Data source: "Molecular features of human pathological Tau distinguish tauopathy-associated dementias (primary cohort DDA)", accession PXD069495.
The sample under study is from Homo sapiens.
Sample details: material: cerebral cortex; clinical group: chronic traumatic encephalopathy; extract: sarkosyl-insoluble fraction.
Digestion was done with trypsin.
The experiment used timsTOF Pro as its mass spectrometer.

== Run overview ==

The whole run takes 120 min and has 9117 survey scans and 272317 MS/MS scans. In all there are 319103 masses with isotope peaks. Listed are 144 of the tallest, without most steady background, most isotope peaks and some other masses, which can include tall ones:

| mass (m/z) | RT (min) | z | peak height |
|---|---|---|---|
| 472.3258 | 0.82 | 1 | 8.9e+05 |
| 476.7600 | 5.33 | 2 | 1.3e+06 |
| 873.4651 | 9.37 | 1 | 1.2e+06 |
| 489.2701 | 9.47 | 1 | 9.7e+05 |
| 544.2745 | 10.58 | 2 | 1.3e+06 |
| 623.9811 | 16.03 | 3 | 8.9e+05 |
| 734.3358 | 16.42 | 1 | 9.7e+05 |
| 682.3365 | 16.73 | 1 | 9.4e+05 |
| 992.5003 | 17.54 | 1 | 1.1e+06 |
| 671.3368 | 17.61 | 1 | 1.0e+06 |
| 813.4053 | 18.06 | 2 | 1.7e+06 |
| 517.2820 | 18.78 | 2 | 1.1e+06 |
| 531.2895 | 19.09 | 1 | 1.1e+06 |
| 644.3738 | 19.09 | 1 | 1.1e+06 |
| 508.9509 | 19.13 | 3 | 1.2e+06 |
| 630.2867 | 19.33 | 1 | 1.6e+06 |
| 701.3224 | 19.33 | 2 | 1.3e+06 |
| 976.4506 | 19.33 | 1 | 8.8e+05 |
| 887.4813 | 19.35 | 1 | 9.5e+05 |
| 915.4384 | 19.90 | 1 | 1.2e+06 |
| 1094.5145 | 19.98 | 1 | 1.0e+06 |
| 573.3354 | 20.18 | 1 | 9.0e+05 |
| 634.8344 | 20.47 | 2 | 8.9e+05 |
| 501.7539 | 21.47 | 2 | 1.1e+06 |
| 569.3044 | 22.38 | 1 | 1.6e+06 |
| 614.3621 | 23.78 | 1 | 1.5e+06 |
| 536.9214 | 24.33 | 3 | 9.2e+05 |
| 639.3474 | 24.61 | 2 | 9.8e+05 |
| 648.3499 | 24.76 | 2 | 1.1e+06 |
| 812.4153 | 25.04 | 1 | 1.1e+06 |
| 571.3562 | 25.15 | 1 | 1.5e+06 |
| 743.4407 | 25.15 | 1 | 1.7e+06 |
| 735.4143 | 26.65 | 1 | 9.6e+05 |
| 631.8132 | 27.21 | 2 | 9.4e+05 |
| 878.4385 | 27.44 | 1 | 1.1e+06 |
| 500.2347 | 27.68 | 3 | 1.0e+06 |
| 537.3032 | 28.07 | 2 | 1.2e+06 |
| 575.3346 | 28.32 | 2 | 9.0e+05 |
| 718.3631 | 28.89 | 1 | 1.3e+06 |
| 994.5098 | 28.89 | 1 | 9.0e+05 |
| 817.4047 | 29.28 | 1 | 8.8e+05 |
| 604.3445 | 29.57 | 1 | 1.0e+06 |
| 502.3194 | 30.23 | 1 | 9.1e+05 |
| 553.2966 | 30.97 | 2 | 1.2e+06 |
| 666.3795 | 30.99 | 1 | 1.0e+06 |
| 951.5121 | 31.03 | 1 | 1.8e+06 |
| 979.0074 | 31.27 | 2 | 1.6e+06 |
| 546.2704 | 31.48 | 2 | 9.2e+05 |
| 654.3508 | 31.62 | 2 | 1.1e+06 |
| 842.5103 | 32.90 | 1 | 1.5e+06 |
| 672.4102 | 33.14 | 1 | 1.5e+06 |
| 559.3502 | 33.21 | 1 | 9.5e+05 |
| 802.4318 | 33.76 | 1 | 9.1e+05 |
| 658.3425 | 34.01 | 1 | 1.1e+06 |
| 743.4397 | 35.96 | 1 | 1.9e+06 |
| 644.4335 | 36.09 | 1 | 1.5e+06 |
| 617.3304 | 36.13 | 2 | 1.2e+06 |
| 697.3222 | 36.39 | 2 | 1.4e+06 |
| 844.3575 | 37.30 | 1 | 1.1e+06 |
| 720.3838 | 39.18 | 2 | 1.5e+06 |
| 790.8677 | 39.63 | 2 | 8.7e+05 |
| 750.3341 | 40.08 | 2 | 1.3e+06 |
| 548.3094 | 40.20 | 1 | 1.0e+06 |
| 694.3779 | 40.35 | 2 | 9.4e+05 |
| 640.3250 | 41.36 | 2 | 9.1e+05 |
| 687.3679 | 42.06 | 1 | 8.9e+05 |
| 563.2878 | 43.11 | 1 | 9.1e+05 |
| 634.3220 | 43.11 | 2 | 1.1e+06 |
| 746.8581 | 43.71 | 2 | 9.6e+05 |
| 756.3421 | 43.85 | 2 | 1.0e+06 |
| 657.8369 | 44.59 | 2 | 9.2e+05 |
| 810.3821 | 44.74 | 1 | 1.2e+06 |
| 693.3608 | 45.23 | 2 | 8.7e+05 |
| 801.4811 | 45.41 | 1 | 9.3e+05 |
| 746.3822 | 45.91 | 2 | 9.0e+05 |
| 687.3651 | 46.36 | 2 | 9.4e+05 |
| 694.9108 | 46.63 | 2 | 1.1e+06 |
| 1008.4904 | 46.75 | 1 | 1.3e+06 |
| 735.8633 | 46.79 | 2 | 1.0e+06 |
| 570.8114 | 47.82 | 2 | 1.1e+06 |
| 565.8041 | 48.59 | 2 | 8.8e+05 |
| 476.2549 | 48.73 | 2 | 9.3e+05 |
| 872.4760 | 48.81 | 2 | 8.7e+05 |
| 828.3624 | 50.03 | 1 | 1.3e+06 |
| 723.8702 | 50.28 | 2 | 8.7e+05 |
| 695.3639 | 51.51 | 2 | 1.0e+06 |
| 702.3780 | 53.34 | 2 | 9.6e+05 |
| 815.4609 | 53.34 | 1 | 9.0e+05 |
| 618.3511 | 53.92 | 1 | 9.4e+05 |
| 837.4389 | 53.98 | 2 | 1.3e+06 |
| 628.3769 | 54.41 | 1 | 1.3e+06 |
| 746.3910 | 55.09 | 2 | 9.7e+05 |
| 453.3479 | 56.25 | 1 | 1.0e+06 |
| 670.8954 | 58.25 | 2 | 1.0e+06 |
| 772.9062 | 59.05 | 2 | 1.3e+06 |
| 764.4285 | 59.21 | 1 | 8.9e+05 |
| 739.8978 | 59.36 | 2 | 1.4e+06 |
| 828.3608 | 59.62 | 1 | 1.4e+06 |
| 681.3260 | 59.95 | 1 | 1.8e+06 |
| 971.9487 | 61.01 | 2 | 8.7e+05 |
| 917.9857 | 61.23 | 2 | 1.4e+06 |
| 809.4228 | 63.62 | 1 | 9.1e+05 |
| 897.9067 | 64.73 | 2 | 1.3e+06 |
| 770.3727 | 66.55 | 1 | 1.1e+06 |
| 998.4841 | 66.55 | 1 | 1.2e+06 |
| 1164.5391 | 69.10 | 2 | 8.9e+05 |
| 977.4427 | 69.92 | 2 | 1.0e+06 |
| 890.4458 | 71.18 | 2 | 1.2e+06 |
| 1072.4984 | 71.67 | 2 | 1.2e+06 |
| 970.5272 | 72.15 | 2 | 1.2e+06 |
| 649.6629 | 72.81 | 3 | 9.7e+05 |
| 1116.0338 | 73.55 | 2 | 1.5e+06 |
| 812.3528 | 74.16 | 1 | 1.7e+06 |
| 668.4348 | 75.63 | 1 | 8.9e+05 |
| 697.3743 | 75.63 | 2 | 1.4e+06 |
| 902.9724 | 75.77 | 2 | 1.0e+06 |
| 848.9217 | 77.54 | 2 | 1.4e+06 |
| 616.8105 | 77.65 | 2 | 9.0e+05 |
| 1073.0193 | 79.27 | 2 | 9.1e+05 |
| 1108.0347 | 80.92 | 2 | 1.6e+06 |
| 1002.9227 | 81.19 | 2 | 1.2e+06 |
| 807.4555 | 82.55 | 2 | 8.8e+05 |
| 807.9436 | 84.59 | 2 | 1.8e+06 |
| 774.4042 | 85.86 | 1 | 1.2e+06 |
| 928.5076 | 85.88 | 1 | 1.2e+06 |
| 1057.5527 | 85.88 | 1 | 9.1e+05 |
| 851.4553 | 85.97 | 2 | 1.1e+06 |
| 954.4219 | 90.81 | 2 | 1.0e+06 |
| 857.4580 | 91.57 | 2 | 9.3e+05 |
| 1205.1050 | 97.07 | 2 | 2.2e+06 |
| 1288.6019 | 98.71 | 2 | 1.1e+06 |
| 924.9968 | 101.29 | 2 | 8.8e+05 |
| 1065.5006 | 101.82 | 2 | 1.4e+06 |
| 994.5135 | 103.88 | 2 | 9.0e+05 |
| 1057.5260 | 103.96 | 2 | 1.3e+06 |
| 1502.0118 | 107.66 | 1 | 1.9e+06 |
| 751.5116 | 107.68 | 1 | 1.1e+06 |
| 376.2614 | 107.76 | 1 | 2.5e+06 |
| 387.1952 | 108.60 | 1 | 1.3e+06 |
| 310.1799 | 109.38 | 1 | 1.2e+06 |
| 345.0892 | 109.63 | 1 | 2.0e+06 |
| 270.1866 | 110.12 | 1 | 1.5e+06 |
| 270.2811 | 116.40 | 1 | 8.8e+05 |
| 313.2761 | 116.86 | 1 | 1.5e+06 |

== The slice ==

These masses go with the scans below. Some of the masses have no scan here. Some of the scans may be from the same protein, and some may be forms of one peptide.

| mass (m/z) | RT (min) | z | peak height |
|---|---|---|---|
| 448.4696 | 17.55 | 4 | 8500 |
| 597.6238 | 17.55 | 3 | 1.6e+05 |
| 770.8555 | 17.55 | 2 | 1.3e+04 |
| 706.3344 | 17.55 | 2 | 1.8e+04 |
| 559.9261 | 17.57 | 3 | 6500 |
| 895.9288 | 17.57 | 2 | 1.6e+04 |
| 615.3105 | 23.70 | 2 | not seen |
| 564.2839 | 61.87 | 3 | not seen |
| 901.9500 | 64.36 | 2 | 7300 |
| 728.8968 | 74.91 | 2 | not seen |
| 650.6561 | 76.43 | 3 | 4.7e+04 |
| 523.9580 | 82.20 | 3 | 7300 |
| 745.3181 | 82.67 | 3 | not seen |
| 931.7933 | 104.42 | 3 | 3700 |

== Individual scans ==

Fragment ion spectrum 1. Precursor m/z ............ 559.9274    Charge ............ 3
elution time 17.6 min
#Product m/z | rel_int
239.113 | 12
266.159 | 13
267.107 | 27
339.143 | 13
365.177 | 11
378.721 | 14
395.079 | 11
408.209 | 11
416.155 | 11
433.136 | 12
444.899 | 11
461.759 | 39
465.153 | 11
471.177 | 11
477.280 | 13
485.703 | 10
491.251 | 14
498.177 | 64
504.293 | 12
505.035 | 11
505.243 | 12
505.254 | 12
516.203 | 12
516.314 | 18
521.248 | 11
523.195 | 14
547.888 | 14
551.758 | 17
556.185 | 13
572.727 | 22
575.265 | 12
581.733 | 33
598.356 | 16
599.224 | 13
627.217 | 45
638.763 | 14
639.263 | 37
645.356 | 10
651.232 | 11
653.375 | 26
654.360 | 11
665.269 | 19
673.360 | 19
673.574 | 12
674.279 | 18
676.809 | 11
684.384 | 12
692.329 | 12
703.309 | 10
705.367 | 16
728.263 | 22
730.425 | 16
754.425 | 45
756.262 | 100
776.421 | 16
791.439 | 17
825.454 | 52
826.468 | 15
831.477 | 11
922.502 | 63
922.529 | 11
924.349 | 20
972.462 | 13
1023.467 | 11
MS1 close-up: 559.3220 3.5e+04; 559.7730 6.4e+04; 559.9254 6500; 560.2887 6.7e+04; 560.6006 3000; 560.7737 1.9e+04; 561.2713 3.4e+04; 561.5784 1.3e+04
ID: HEGC[+71.0371]EEPATHNALAK (0.99)
Protein: Clathrin heavy chain 1 (CLTC, Q00610)
What each peak is: y5 = 516.31, y6 = 653.38, y7 = 754.43, y8 = 825.45, y9 = 922.50, y9 2+ = 461.76, b2 = 267.11, b4 = 498.18, b5 = 627.22, b6 = 756.26, b8 = 924.35, b10 2+ = 581.73, b11 2+ = 638.76, b12 2+ = 674.28, b10-H2O 2+ = 572.73, b12-H2O 2+ = 665.27, a2 = 239.11, a5 = 599.22, a6 = 728.26, internal C[+71.0371]EE = 433.14, internal PATHN = 521.25

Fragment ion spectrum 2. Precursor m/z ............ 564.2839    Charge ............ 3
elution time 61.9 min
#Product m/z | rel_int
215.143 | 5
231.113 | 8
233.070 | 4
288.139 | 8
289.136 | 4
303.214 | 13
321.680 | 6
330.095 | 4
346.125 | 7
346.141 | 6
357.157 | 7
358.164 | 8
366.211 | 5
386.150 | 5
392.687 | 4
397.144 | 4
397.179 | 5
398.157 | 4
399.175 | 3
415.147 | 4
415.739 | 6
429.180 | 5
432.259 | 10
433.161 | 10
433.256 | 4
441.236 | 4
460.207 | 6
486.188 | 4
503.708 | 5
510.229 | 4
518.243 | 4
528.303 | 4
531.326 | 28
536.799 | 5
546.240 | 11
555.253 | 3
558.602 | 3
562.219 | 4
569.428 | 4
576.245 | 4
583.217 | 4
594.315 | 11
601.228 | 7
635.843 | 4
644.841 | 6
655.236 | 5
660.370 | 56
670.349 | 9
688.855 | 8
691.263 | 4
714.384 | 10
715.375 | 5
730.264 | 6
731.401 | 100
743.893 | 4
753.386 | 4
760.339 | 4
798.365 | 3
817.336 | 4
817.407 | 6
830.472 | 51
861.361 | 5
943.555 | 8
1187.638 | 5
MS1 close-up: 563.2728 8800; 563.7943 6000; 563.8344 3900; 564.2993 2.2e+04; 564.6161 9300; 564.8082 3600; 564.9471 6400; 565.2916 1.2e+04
ID: GQ[-17.0265]FSTDELVAEVEKR (0.65)
Protein: Clathrin heavy chain 1 (CLTC, Q00610) (or a close relative), if the peptide is right
What each peak is: y2 = 303.21, y3 = 432.26, y4 = 531.33, y5 = 660.37, y6 = 731.40, y6 2+ = 366.21, y7 = 830.47, y7 2+ = 415.74, y8 = 943.56, y9 2+ = 536.80, y10 = 1187.64, y10 2+ = 594.32, y11 2+ = 644.84, y14 2+ = 817.41, b8 = 861.36, y5-H2O 2+ = 321.68, y6-NH3 = 714.38, y11-H2O 2+ = 635.84, y13-NH3 2+ = 753.39, b6-H2O = 601.23, b7-H2O = 730.26, a3 = 288.14, precursor-NH3 3+ = 558.60, internal TDE = 346.13, internal Q[-17.0265]FS = 346.14

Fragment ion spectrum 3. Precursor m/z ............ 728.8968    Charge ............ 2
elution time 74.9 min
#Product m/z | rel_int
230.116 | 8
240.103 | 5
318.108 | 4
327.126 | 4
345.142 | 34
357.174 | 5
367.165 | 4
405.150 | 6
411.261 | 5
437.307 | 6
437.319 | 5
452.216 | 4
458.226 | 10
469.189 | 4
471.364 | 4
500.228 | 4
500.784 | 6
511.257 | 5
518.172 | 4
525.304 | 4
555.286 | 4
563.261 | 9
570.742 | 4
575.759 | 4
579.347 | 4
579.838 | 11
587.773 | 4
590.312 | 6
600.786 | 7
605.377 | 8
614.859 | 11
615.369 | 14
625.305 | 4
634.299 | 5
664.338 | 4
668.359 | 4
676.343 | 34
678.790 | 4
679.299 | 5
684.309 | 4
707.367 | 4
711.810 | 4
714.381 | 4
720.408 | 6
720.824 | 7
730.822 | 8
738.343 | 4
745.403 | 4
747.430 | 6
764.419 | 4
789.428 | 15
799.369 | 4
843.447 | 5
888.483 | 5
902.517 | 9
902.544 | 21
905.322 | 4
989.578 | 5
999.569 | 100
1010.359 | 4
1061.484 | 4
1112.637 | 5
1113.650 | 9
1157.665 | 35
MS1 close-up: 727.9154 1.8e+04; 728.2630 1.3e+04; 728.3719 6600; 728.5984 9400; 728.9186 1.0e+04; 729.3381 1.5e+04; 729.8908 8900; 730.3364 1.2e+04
ID: TDQLPLIIVC[+71.0371]DR (0.99)
Protein: Clathrin heavy chain 1 (CLTC, Q00610) (or a close relative)
What each peak is: y4 = 563.26, y5 = 676.34, y6 = 789.43, y7 = 902.52, y8 = 999.57, y9 = 1112.64, b3 = 345.14, b4 = 458.23, b5 = 555.29, b6 = 668.36, b3-H2O = 327.13, b7-NH3 = 764.42

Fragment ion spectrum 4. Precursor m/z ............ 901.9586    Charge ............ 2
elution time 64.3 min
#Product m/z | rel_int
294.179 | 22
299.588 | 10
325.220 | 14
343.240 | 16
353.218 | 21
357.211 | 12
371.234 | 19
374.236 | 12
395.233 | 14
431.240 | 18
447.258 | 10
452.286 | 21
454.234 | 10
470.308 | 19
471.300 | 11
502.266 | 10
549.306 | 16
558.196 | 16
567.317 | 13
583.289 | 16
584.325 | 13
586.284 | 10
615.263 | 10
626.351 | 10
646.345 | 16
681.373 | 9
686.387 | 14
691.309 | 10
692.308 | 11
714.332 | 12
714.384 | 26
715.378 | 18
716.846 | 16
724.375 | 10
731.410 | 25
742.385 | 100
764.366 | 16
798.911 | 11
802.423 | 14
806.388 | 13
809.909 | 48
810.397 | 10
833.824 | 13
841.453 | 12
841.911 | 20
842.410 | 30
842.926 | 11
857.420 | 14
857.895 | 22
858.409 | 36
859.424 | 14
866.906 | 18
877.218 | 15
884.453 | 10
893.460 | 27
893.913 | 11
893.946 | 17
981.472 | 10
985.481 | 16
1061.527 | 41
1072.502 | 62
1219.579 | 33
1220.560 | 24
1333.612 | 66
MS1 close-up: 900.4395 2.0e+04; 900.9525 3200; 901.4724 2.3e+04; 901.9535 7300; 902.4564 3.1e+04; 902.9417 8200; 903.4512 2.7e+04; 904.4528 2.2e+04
ID: LGSIVNFSQDPDVHFK (0.99)
Protein: Clathrin heavy chain 1 (CLTC, Q00610)
What each peak is: y2 = 294.18, y3 = 431.24, y6 = 742.39, y7 = 857.42, y8 = 985.48, y9 = 1072.50, y10 = 1219.58, y11 = 1333.61, y12 2+ = 716.85, b4 = 371.23, b7 = 731.41, b10 = 1061.53, y6-H2O = 724.38, b4-H2O = 353.22, b5-H2O = 452.29, b6-NH3 = 567.32, b7-NH3 = 714.38, precursor-NH3 2+ = 893.46, internal GSIV = 357.21

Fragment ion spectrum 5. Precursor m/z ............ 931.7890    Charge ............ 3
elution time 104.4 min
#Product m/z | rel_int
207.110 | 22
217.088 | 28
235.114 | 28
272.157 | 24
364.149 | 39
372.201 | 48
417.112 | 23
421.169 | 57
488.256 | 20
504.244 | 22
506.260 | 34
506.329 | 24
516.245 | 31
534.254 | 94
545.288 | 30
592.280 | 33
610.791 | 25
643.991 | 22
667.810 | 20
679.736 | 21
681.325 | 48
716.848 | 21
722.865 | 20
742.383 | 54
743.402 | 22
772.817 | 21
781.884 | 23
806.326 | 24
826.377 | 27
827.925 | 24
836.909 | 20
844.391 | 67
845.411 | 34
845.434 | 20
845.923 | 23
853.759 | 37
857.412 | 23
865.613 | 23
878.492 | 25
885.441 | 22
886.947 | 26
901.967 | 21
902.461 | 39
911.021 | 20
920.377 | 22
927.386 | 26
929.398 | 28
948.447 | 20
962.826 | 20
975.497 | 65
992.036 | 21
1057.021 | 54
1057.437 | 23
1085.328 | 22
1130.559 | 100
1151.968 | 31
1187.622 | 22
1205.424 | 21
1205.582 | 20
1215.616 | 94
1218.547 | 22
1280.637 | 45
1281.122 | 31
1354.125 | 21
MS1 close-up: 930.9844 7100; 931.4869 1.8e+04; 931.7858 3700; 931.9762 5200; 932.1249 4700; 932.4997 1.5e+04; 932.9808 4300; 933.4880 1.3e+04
Compared with scan 4, this peptide measures about 990.44 Da heavier. Recurring here: scan 4's y6, y7 and y12 2+.
ID: SFEGLFYFLGSIVNFSQDPDVHFK (0.90)
Protein: Clathrin heavy chain 1 (CLTC, Q00610)
What each peak is: y6 = 742.38, y7 = 857.41, y12 2+ = 716.85, y15 2+ = 845.41, y16 2+ = 901.97, y17 2+ = 975.50, y18 2+ = 1057.02, y19 2+ = 1130.56, y21 2+ = 1215.62, y22 3+ = 853.76, b3 = 364.15, b4 = 421.17, b5 = 534.25, b6 = 681.33, b7 = 844.39, y15-NH3 2+ = 836.91, b5-H2O = 516.25, b7-H2O = 826.38, a2 = 207.11, a5 = 506.26, y16 2+ isotope = 902.46

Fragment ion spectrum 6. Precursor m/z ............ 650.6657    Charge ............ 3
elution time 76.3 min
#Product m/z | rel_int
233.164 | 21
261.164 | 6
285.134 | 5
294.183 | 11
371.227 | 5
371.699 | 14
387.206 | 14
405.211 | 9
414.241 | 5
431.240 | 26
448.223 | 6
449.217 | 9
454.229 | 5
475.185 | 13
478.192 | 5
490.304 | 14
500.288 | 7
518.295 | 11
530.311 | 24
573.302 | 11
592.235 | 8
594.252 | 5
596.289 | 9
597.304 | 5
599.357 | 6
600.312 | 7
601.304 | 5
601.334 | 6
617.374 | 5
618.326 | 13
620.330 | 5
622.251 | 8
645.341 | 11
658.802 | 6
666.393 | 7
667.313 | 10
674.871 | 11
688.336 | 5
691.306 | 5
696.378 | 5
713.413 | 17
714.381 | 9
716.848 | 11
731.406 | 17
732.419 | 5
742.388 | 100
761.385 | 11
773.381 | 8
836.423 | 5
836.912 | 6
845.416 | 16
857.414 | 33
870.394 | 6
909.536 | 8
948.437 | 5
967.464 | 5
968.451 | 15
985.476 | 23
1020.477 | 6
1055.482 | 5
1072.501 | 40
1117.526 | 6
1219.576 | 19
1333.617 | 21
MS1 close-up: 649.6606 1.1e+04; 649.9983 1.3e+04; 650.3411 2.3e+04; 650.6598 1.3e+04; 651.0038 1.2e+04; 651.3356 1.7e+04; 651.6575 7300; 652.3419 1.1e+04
Compared with scan 4, the neutral mass is about 147.07 Da heavier. The peaks in common include scan 4's y3, y6, y7, y8, y9, y10, y11 and y12 2+. Moved by the same mass: scan 4's b4 to 518.30 (b5 here).
ID: FLGSIVNFSQDPDVHFK (0.99)
Protein: Clathrin heavy chain 1 (CLTC, Q00610)
What each peak is: y2 = 294.18, y3 = 431.24, y4 = 530.31, y5 = 645.34, y6 = 742.39, y6 2+ = 371.70, y7 = 857.41, y8 = 985.48, y9 = 1072.50, y10 = 1219.58, y11 = 1333.62, y11 2+ = 667.31, y12 2+ = 716.85, y13 2+ = 773.38, y15 2+ = 845.42, b2 = 261.16, b4 = 405.21, b5 = 518.30, b6 = 617.37, b7 = 731.41, y8-H2O = 967.46, y8-NH3 = 968.45, y9-NH3 = 1055.48, y11-NH3 2+ = 658.80, y15-H2O 2+ = 836.42, y15-NH3 2+ = 836.91, b4-H2O = 387.21, b5-H2O = 500.29, b6-H2O = 599.36, b7-NH3 = 714.38, a2 = 233.16, a5 = 490.30, internal HF = 285.13, internal LGSI = 371.23, internal VNFS = 448.22, internal PDVH = 449.22, internal FSQD = 478.19

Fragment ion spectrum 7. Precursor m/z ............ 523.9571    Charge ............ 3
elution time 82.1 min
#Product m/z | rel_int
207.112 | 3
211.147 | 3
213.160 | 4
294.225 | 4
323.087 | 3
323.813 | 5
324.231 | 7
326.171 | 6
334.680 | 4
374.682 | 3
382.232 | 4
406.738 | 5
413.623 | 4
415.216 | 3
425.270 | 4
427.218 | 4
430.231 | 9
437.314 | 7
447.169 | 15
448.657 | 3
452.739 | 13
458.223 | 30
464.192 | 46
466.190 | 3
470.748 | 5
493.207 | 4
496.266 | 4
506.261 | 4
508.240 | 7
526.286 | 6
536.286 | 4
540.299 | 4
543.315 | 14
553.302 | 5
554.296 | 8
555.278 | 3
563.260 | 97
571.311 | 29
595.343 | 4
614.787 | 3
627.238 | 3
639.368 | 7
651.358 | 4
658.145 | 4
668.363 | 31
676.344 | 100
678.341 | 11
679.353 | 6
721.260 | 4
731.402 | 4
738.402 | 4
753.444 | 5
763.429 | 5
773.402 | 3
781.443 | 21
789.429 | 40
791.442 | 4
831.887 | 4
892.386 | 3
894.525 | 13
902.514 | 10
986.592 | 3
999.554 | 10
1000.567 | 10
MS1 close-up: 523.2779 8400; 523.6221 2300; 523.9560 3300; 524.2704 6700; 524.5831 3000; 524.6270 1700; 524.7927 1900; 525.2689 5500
Against scan 3, this peptide measures about 113.07 Da heavier. The peaks in common include that scan's y4, y5, y6, y7 and y8. Moved by the same mass: scan 3's b3 to 458.22 (b4 here), b4 to 571.31 (b5 here), b5 to 668.36 (b6 here), b6 to 781.44 (b7 here).
ID: LTDQLPLIIVC[+71.0371]DR (0.90)
Protein: Clathrin heavy chain 1 (CLTC, Q00610) (or a close relative)
What each peak is: y3 = 464.19, y4 = 563.26, y5 = 676.34, y6 = 789.43, y7 = 902.51, y8 = 999.55, b4 = 458.22, b5 = 571.31, b6 = 668.36, b7 = 781.44, b8 = 894.53, y3-NH3 = 447.17, b5-H2O = 553.30, b7-H2O = 763.43, a4 = 430.23, a5 = 543.32, internal IV = 213.16, internal LPLI = 437.31

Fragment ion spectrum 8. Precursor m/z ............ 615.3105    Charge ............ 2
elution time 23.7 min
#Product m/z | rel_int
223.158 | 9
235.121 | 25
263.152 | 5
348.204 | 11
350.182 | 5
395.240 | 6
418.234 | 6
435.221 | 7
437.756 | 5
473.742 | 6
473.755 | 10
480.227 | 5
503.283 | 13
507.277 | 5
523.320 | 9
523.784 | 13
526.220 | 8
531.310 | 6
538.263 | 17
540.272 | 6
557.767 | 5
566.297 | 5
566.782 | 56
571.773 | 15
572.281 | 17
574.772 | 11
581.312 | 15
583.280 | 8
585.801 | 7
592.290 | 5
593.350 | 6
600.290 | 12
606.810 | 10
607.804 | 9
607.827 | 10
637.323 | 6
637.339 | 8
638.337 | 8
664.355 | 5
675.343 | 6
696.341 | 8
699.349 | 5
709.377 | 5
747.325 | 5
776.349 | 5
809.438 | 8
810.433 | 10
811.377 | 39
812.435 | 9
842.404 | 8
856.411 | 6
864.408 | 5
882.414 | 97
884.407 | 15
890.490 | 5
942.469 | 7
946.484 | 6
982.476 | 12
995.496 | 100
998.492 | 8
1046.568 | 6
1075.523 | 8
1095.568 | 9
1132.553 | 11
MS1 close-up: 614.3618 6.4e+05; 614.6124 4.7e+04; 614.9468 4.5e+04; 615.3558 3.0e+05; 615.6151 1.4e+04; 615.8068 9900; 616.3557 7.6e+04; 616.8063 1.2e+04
ID: PHLAC[+71.0371]VAYER (0.99)
Protein: Clathrin heavy chain 1 (CLTC, Q00610) (or a close relative)
What each peak is: y4 = 538.26, y5 = 637.32, y6 = 811.38, y7 = 882.41, y8 = 995.50, y9 = 1132.55, y9 2+ = 566.78, b2 = 235.12, b3 = 348.20, y7-H2O = 864.41

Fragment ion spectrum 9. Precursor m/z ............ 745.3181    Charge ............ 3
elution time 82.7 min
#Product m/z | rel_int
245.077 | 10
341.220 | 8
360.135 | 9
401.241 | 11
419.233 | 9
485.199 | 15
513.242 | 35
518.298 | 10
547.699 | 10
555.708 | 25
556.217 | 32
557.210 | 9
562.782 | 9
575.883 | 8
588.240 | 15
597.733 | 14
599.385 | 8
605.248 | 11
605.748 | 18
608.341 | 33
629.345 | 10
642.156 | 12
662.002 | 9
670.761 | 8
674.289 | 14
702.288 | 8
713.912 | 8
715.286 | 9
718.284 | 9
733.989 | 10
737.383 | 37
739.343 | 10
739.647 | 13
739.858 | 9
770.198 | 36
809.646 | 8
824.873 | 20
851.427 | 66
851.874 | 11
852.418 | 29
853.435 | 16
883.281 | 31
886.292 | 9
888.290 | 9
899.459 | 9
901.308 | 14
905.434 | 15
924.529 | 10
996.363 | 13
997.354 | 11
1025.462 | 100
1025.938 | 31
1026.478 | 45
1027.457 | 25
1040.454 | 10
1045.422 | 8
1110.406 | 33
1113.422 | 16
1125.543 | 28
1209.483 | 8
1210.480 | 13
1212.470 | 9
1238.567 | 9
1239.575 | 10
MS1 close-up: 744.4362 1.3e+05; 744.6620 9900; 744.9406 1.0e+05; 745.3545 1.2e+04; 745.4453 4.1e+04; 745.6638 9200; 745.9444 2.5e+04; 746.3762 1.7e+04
ID: GQC[+71.0371]DLELINVC[+71.0371]NENSLFK + an iron(III) ion in place of three protons (+52.911 Da) (site open) (0.90)
Protein: Clathrin heavy chain 1 (CLTC, Q00610)
What each peak is: y5 = 608.34, y6 = 737.38, y7 = 851.43, y8 = 1025.46, y8 2+ = 513.24, y9 2+ = 562.78, y10 = 1238.57, b3 = 360.14, b5 = 588.24, b6 = 770.20, b7 = 883.28, b8 = 996.36, b9 = 1110.41, b10 = 1209.48, precursor-NH3 3+ = 739.65, internal LIN = 341.22, y10 isotope = 1239.58

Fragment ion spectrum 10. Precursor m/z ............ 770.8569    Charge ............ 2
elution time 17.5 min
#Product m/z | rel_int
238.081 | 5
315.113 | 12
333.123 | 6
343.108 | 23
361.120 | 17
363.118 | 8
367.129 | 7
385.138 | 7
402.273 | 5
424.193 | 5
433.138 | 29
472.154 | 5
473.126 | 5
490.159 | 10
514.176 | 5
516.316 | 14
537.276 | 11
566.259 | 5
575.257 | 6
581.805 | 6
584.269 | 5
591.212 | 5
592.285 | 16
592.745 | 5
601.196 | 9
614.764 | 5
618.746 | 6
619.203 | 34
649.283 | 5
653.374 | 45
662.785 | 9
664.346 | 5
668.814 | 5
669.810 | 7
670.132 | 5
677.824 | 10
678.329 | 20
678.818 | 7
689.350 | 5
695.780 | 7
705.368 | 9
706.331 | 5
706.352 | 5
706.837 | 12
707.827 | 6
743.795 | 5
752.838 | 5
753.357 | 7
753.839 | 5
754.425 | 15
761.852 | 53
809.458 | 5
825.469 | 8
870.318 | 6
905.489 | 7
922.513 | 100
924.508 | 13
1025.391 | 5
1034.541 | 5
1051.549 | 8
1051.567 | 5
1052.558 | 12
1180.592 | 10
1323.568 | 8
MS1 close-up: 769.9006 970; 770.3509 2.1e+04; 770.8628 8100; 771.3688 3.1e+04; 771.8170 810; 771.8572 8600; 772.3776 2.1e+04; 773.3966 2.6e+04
Against scan 1, this peptide measures about 137.06 Da lighter. The peaks in common include that scan's y5, y6, y7, y8 and y9. Moved by the same mass: that scan's b4 to 361.12 (b3 here), b5 to 490.16 (b4 here), b6 to 619.20 (b5 here).
ID: EGC[+71.0371]EEPATHNALAK (0.99)
Protein: Clathrin heavy chain 1 (CLTC, Q00610) (or a close relative)
What each peak is: y4 = 402.27, y5 = 516.32, y6 = 653.37, y7 = 754.43, y8 = 825.47, y9 = 922.51, y10 = 1051.55, y11 = 1180.59, y12 2+ = 677.82, y13 2+ = 706.33, b3 = 361.12, b4 = 490.16, b5 = 619.20, b9 = 1025.39, b12 = 1323.57, y9-NH3 = 905.49, y10-NH3 = 1034.54, y11-H2O 2+ = 581.81, y12-H2O 2+ = 668.81, b3-H2O = 343.11, b4-H2O = 472.15, b5-H2O = 601.20, b8-H2O = 870.32, a3 = 333.12, a5 = 591.21, precursor-H2O 2+ = 761.85, internal ATHN = 424.19, internal C[+71.0371]EE = 433.14, internal PATHNA = 592.29

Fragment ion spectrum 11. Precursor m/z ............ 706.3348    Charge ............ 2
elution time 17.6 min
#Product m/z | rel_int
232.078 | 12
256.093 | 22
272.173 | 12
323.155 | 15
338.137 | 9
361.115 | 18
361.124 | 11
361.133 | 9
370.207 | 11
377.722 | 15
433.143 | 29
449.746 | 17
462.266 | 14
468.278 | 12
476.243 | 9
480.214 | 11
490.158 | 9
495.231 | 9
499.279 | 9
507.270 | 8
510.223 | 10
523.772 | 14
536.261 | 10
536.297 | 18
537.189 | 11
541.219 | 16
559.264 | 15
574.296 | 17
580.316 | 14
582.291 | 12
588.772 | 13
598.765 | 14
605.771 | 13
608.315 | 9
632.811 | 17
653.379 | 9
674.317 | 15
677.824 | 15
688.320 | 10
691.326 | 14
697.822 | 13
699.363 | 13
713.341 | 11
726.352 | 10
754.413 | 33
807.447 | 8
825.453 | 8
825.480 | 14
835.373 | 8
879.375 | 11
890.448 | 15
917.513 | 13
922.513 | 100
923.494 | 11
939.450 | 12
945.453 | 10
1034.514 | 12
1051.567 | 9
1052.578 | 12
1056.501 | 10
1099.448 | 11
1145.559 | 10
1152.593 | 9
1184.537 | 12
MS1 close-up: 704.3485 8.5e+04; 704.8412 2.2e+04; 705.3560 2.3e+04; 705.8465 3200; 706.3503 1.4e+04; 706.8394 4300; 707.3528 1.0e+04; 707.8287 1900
Compared with scan 10, the neutral mass is about 129.04 Da lighter. Recurring here: scan 10's y6, y7, y8, y9, y10 and y12 2+. Shifted by that mass: that scan's b3 to 232.08 (b2 here), b4 to 361.12 (b3 here), b5 to 490.16 (b4 here).
ID: GC[+71.0371]EEPATHNALAK (0.99)
Protein: Clathrin heavy chain 1 (CLTC, Q00610) (or a close relative)
What each peak is: y6 = 653.38, y7 = 754.41, y8 = 825.45, y9 = 922.51, y10 = 1051.57, y12 2+ = 677.82, b2 = 232.08, b3 = 361.12, b4 = 490.16, b10 2+ = 541.22, y5-NH3 = 499.28, y8-H2O = 807.45, y10-NH3 = 1034.51, y11-NH3 2+ = 582.29, precursor-NH3 2+ = 697.82, internal NALA = 370.21

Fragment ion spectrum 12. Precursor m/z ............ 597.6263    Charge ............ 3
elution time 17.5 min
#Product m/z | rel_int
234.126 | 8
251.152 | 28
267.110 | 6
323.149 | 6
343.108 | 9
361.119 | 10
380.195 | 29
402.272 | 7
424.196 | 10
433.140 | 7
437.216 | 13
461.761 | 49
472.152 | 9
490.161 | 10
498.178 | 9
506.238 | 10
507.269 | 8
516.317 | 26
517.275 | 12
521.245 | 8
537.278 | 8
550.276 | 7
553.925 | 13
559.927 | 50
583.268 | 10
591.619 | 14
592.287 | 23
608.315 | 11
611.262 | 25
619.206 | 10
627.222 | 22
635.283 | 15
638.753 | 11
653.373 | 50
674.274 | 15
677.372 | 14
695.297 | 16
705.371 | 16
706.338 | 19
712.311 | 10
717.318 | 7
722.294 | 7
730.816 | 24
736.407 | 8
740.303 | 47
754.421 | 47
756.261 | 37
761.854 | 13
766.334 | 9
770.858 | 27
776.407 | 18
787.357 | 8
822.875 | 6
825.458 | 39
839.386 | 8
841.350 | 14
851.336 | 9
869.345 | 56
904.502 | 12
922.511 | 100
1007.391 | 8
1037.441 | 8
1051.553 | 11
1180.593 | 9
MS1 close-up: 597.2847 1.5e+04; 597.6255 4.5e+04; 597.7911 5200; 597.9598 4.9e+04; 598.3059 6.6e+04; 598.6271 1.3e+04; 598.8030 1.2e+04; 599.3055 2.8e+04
Against scan 1, this peptide measures about 113.10 Da heavier. The two peak together, so the shorter may have broken off the longer in the ion source. Recurring here: that scan's y5, y6, y7, y8, y9 and y9 2+. Moved by the same mass: scan 1's b2 to 380.20 (b3 here), b4 to 611.26 (b5 here), b5 to 740.30 (b6 here), b6 to 869.35 (b7 here), b8 to 1037.44 (b9 here).
ID: IHEGC[+71.0371]EEPATHNALAK (0.99)
Protein: Clathrin heavy chain 1 (CLTC, Q00610)
What each peak is: y4 = 402.27, y5 = 516.32, y6 = 653.37, y7 = 754.42, y8 = 825.46, y9 = 922.51, y9 2+ = 461.76, y10 = 1051.55, y11 = 1180.59, y13 2+ = 706.34, y14 2+ = 770.86, y15 2+ = 839.39, y15 3+ = 559.93, b2 = 251.15, b3 = 380.20, b4 = 437.22, b5 = 611.26, b6 = 740.30, b7 = 869.35, b9 = 1037.44, b12 2+ = 695.30, b13 2+ = 730.82, b14 2+ = 787.36, b15 2+ = 822.88, y7-H2O = 736.41, y9-H2O = 904.50, y10-H2O 2+ = 517.28, y14-H2O 2+ = 761.85, b6-H2O = 722.29, b7-H2O = 851.34, a5 = 583.27, a6 = 712.31, a7 = 841.35, precursor-H2O 3+ = 591.62, internal HE = 267.11, internal HNA = 323.15, internal EGC[+71.0371]-H2O = 343.11, internal EGC[+71.0371] = 361.12, internal ATHN = 424.20, internal C[+71.0371]EE = 433.14, internal EGC[+71.0371]E = 490.16, internal HEGC[+71.0371] = 498.18, internal PATHN = 521.25, internal PATHNA = 592.29

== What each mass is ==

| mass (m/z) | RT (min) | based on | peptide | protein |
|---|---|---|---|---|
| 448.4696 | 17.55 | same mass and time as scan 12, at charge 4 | IHEGC[+71.0371]EEPATHNALAK | CLTC |
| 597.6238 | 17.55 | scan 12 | IHEGC[+71.0371]EEPATHNALAK | CLTC |
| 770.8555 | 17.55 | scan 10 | EGC[+71.0371]EEPATHNALAK | CLTC (or a close relative) |
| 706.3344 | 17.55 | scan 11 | GC[+71.0371]EEPATHNALAK | CLTC (or a close relative) |
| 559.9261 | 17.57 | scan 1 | HEGC[+71.0371]EEPATHNALAK | CLTC |
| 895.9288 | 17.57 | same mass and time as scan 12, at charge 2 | IHEGC[+71.0371]EEPATHNALAK | CLTC |
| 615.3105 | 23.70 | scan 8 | PHLAC[+71.0371]VAYER | CLTC (or a close relative) |
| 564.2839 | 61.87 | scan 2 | GQ[-17.0265]FSTDELVAEVEKR (uncertain) | CLTC (or a close relative), if the peptide is right |
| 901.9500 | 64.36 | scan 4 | LGSIVNFSQDPDVHFK | CLTC |
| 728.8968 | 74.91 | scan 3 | TDQLPLIIVC[+71.0371]DR | CLTC (or a close relative) |
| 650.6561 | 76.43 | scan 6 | FLGSIVNFSQDPDVHFK | CLTC |
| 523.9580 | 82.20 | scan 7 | LTDQLPLIIVC[+71.0371]DR | CLTC (or a close relative) |
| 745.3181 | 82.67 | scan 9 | GQC[+71.0371]DLELINVC[+71.0371]NENSLFK, carrying an iron(III) ion in place of three protons (+52.911 Da) at an undetermined site | CLTC |
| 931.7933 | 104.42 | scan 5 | SFEGLFYFLGSIVNFSQDPDVHFK | CLTC |

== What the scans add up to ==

- Scans 1, 3, 4, 5, 6, 7, 8, 9, 10, 11 and 12: 11 peptides of Clathrin heavy chain 1 (CLTC, Q00610). These scans cover residues 707-730, 768-780, 866-881 and 914-941 of its 1675 residues. 5 of the peptides could also come from a close relative. Scan 2 may belong here too.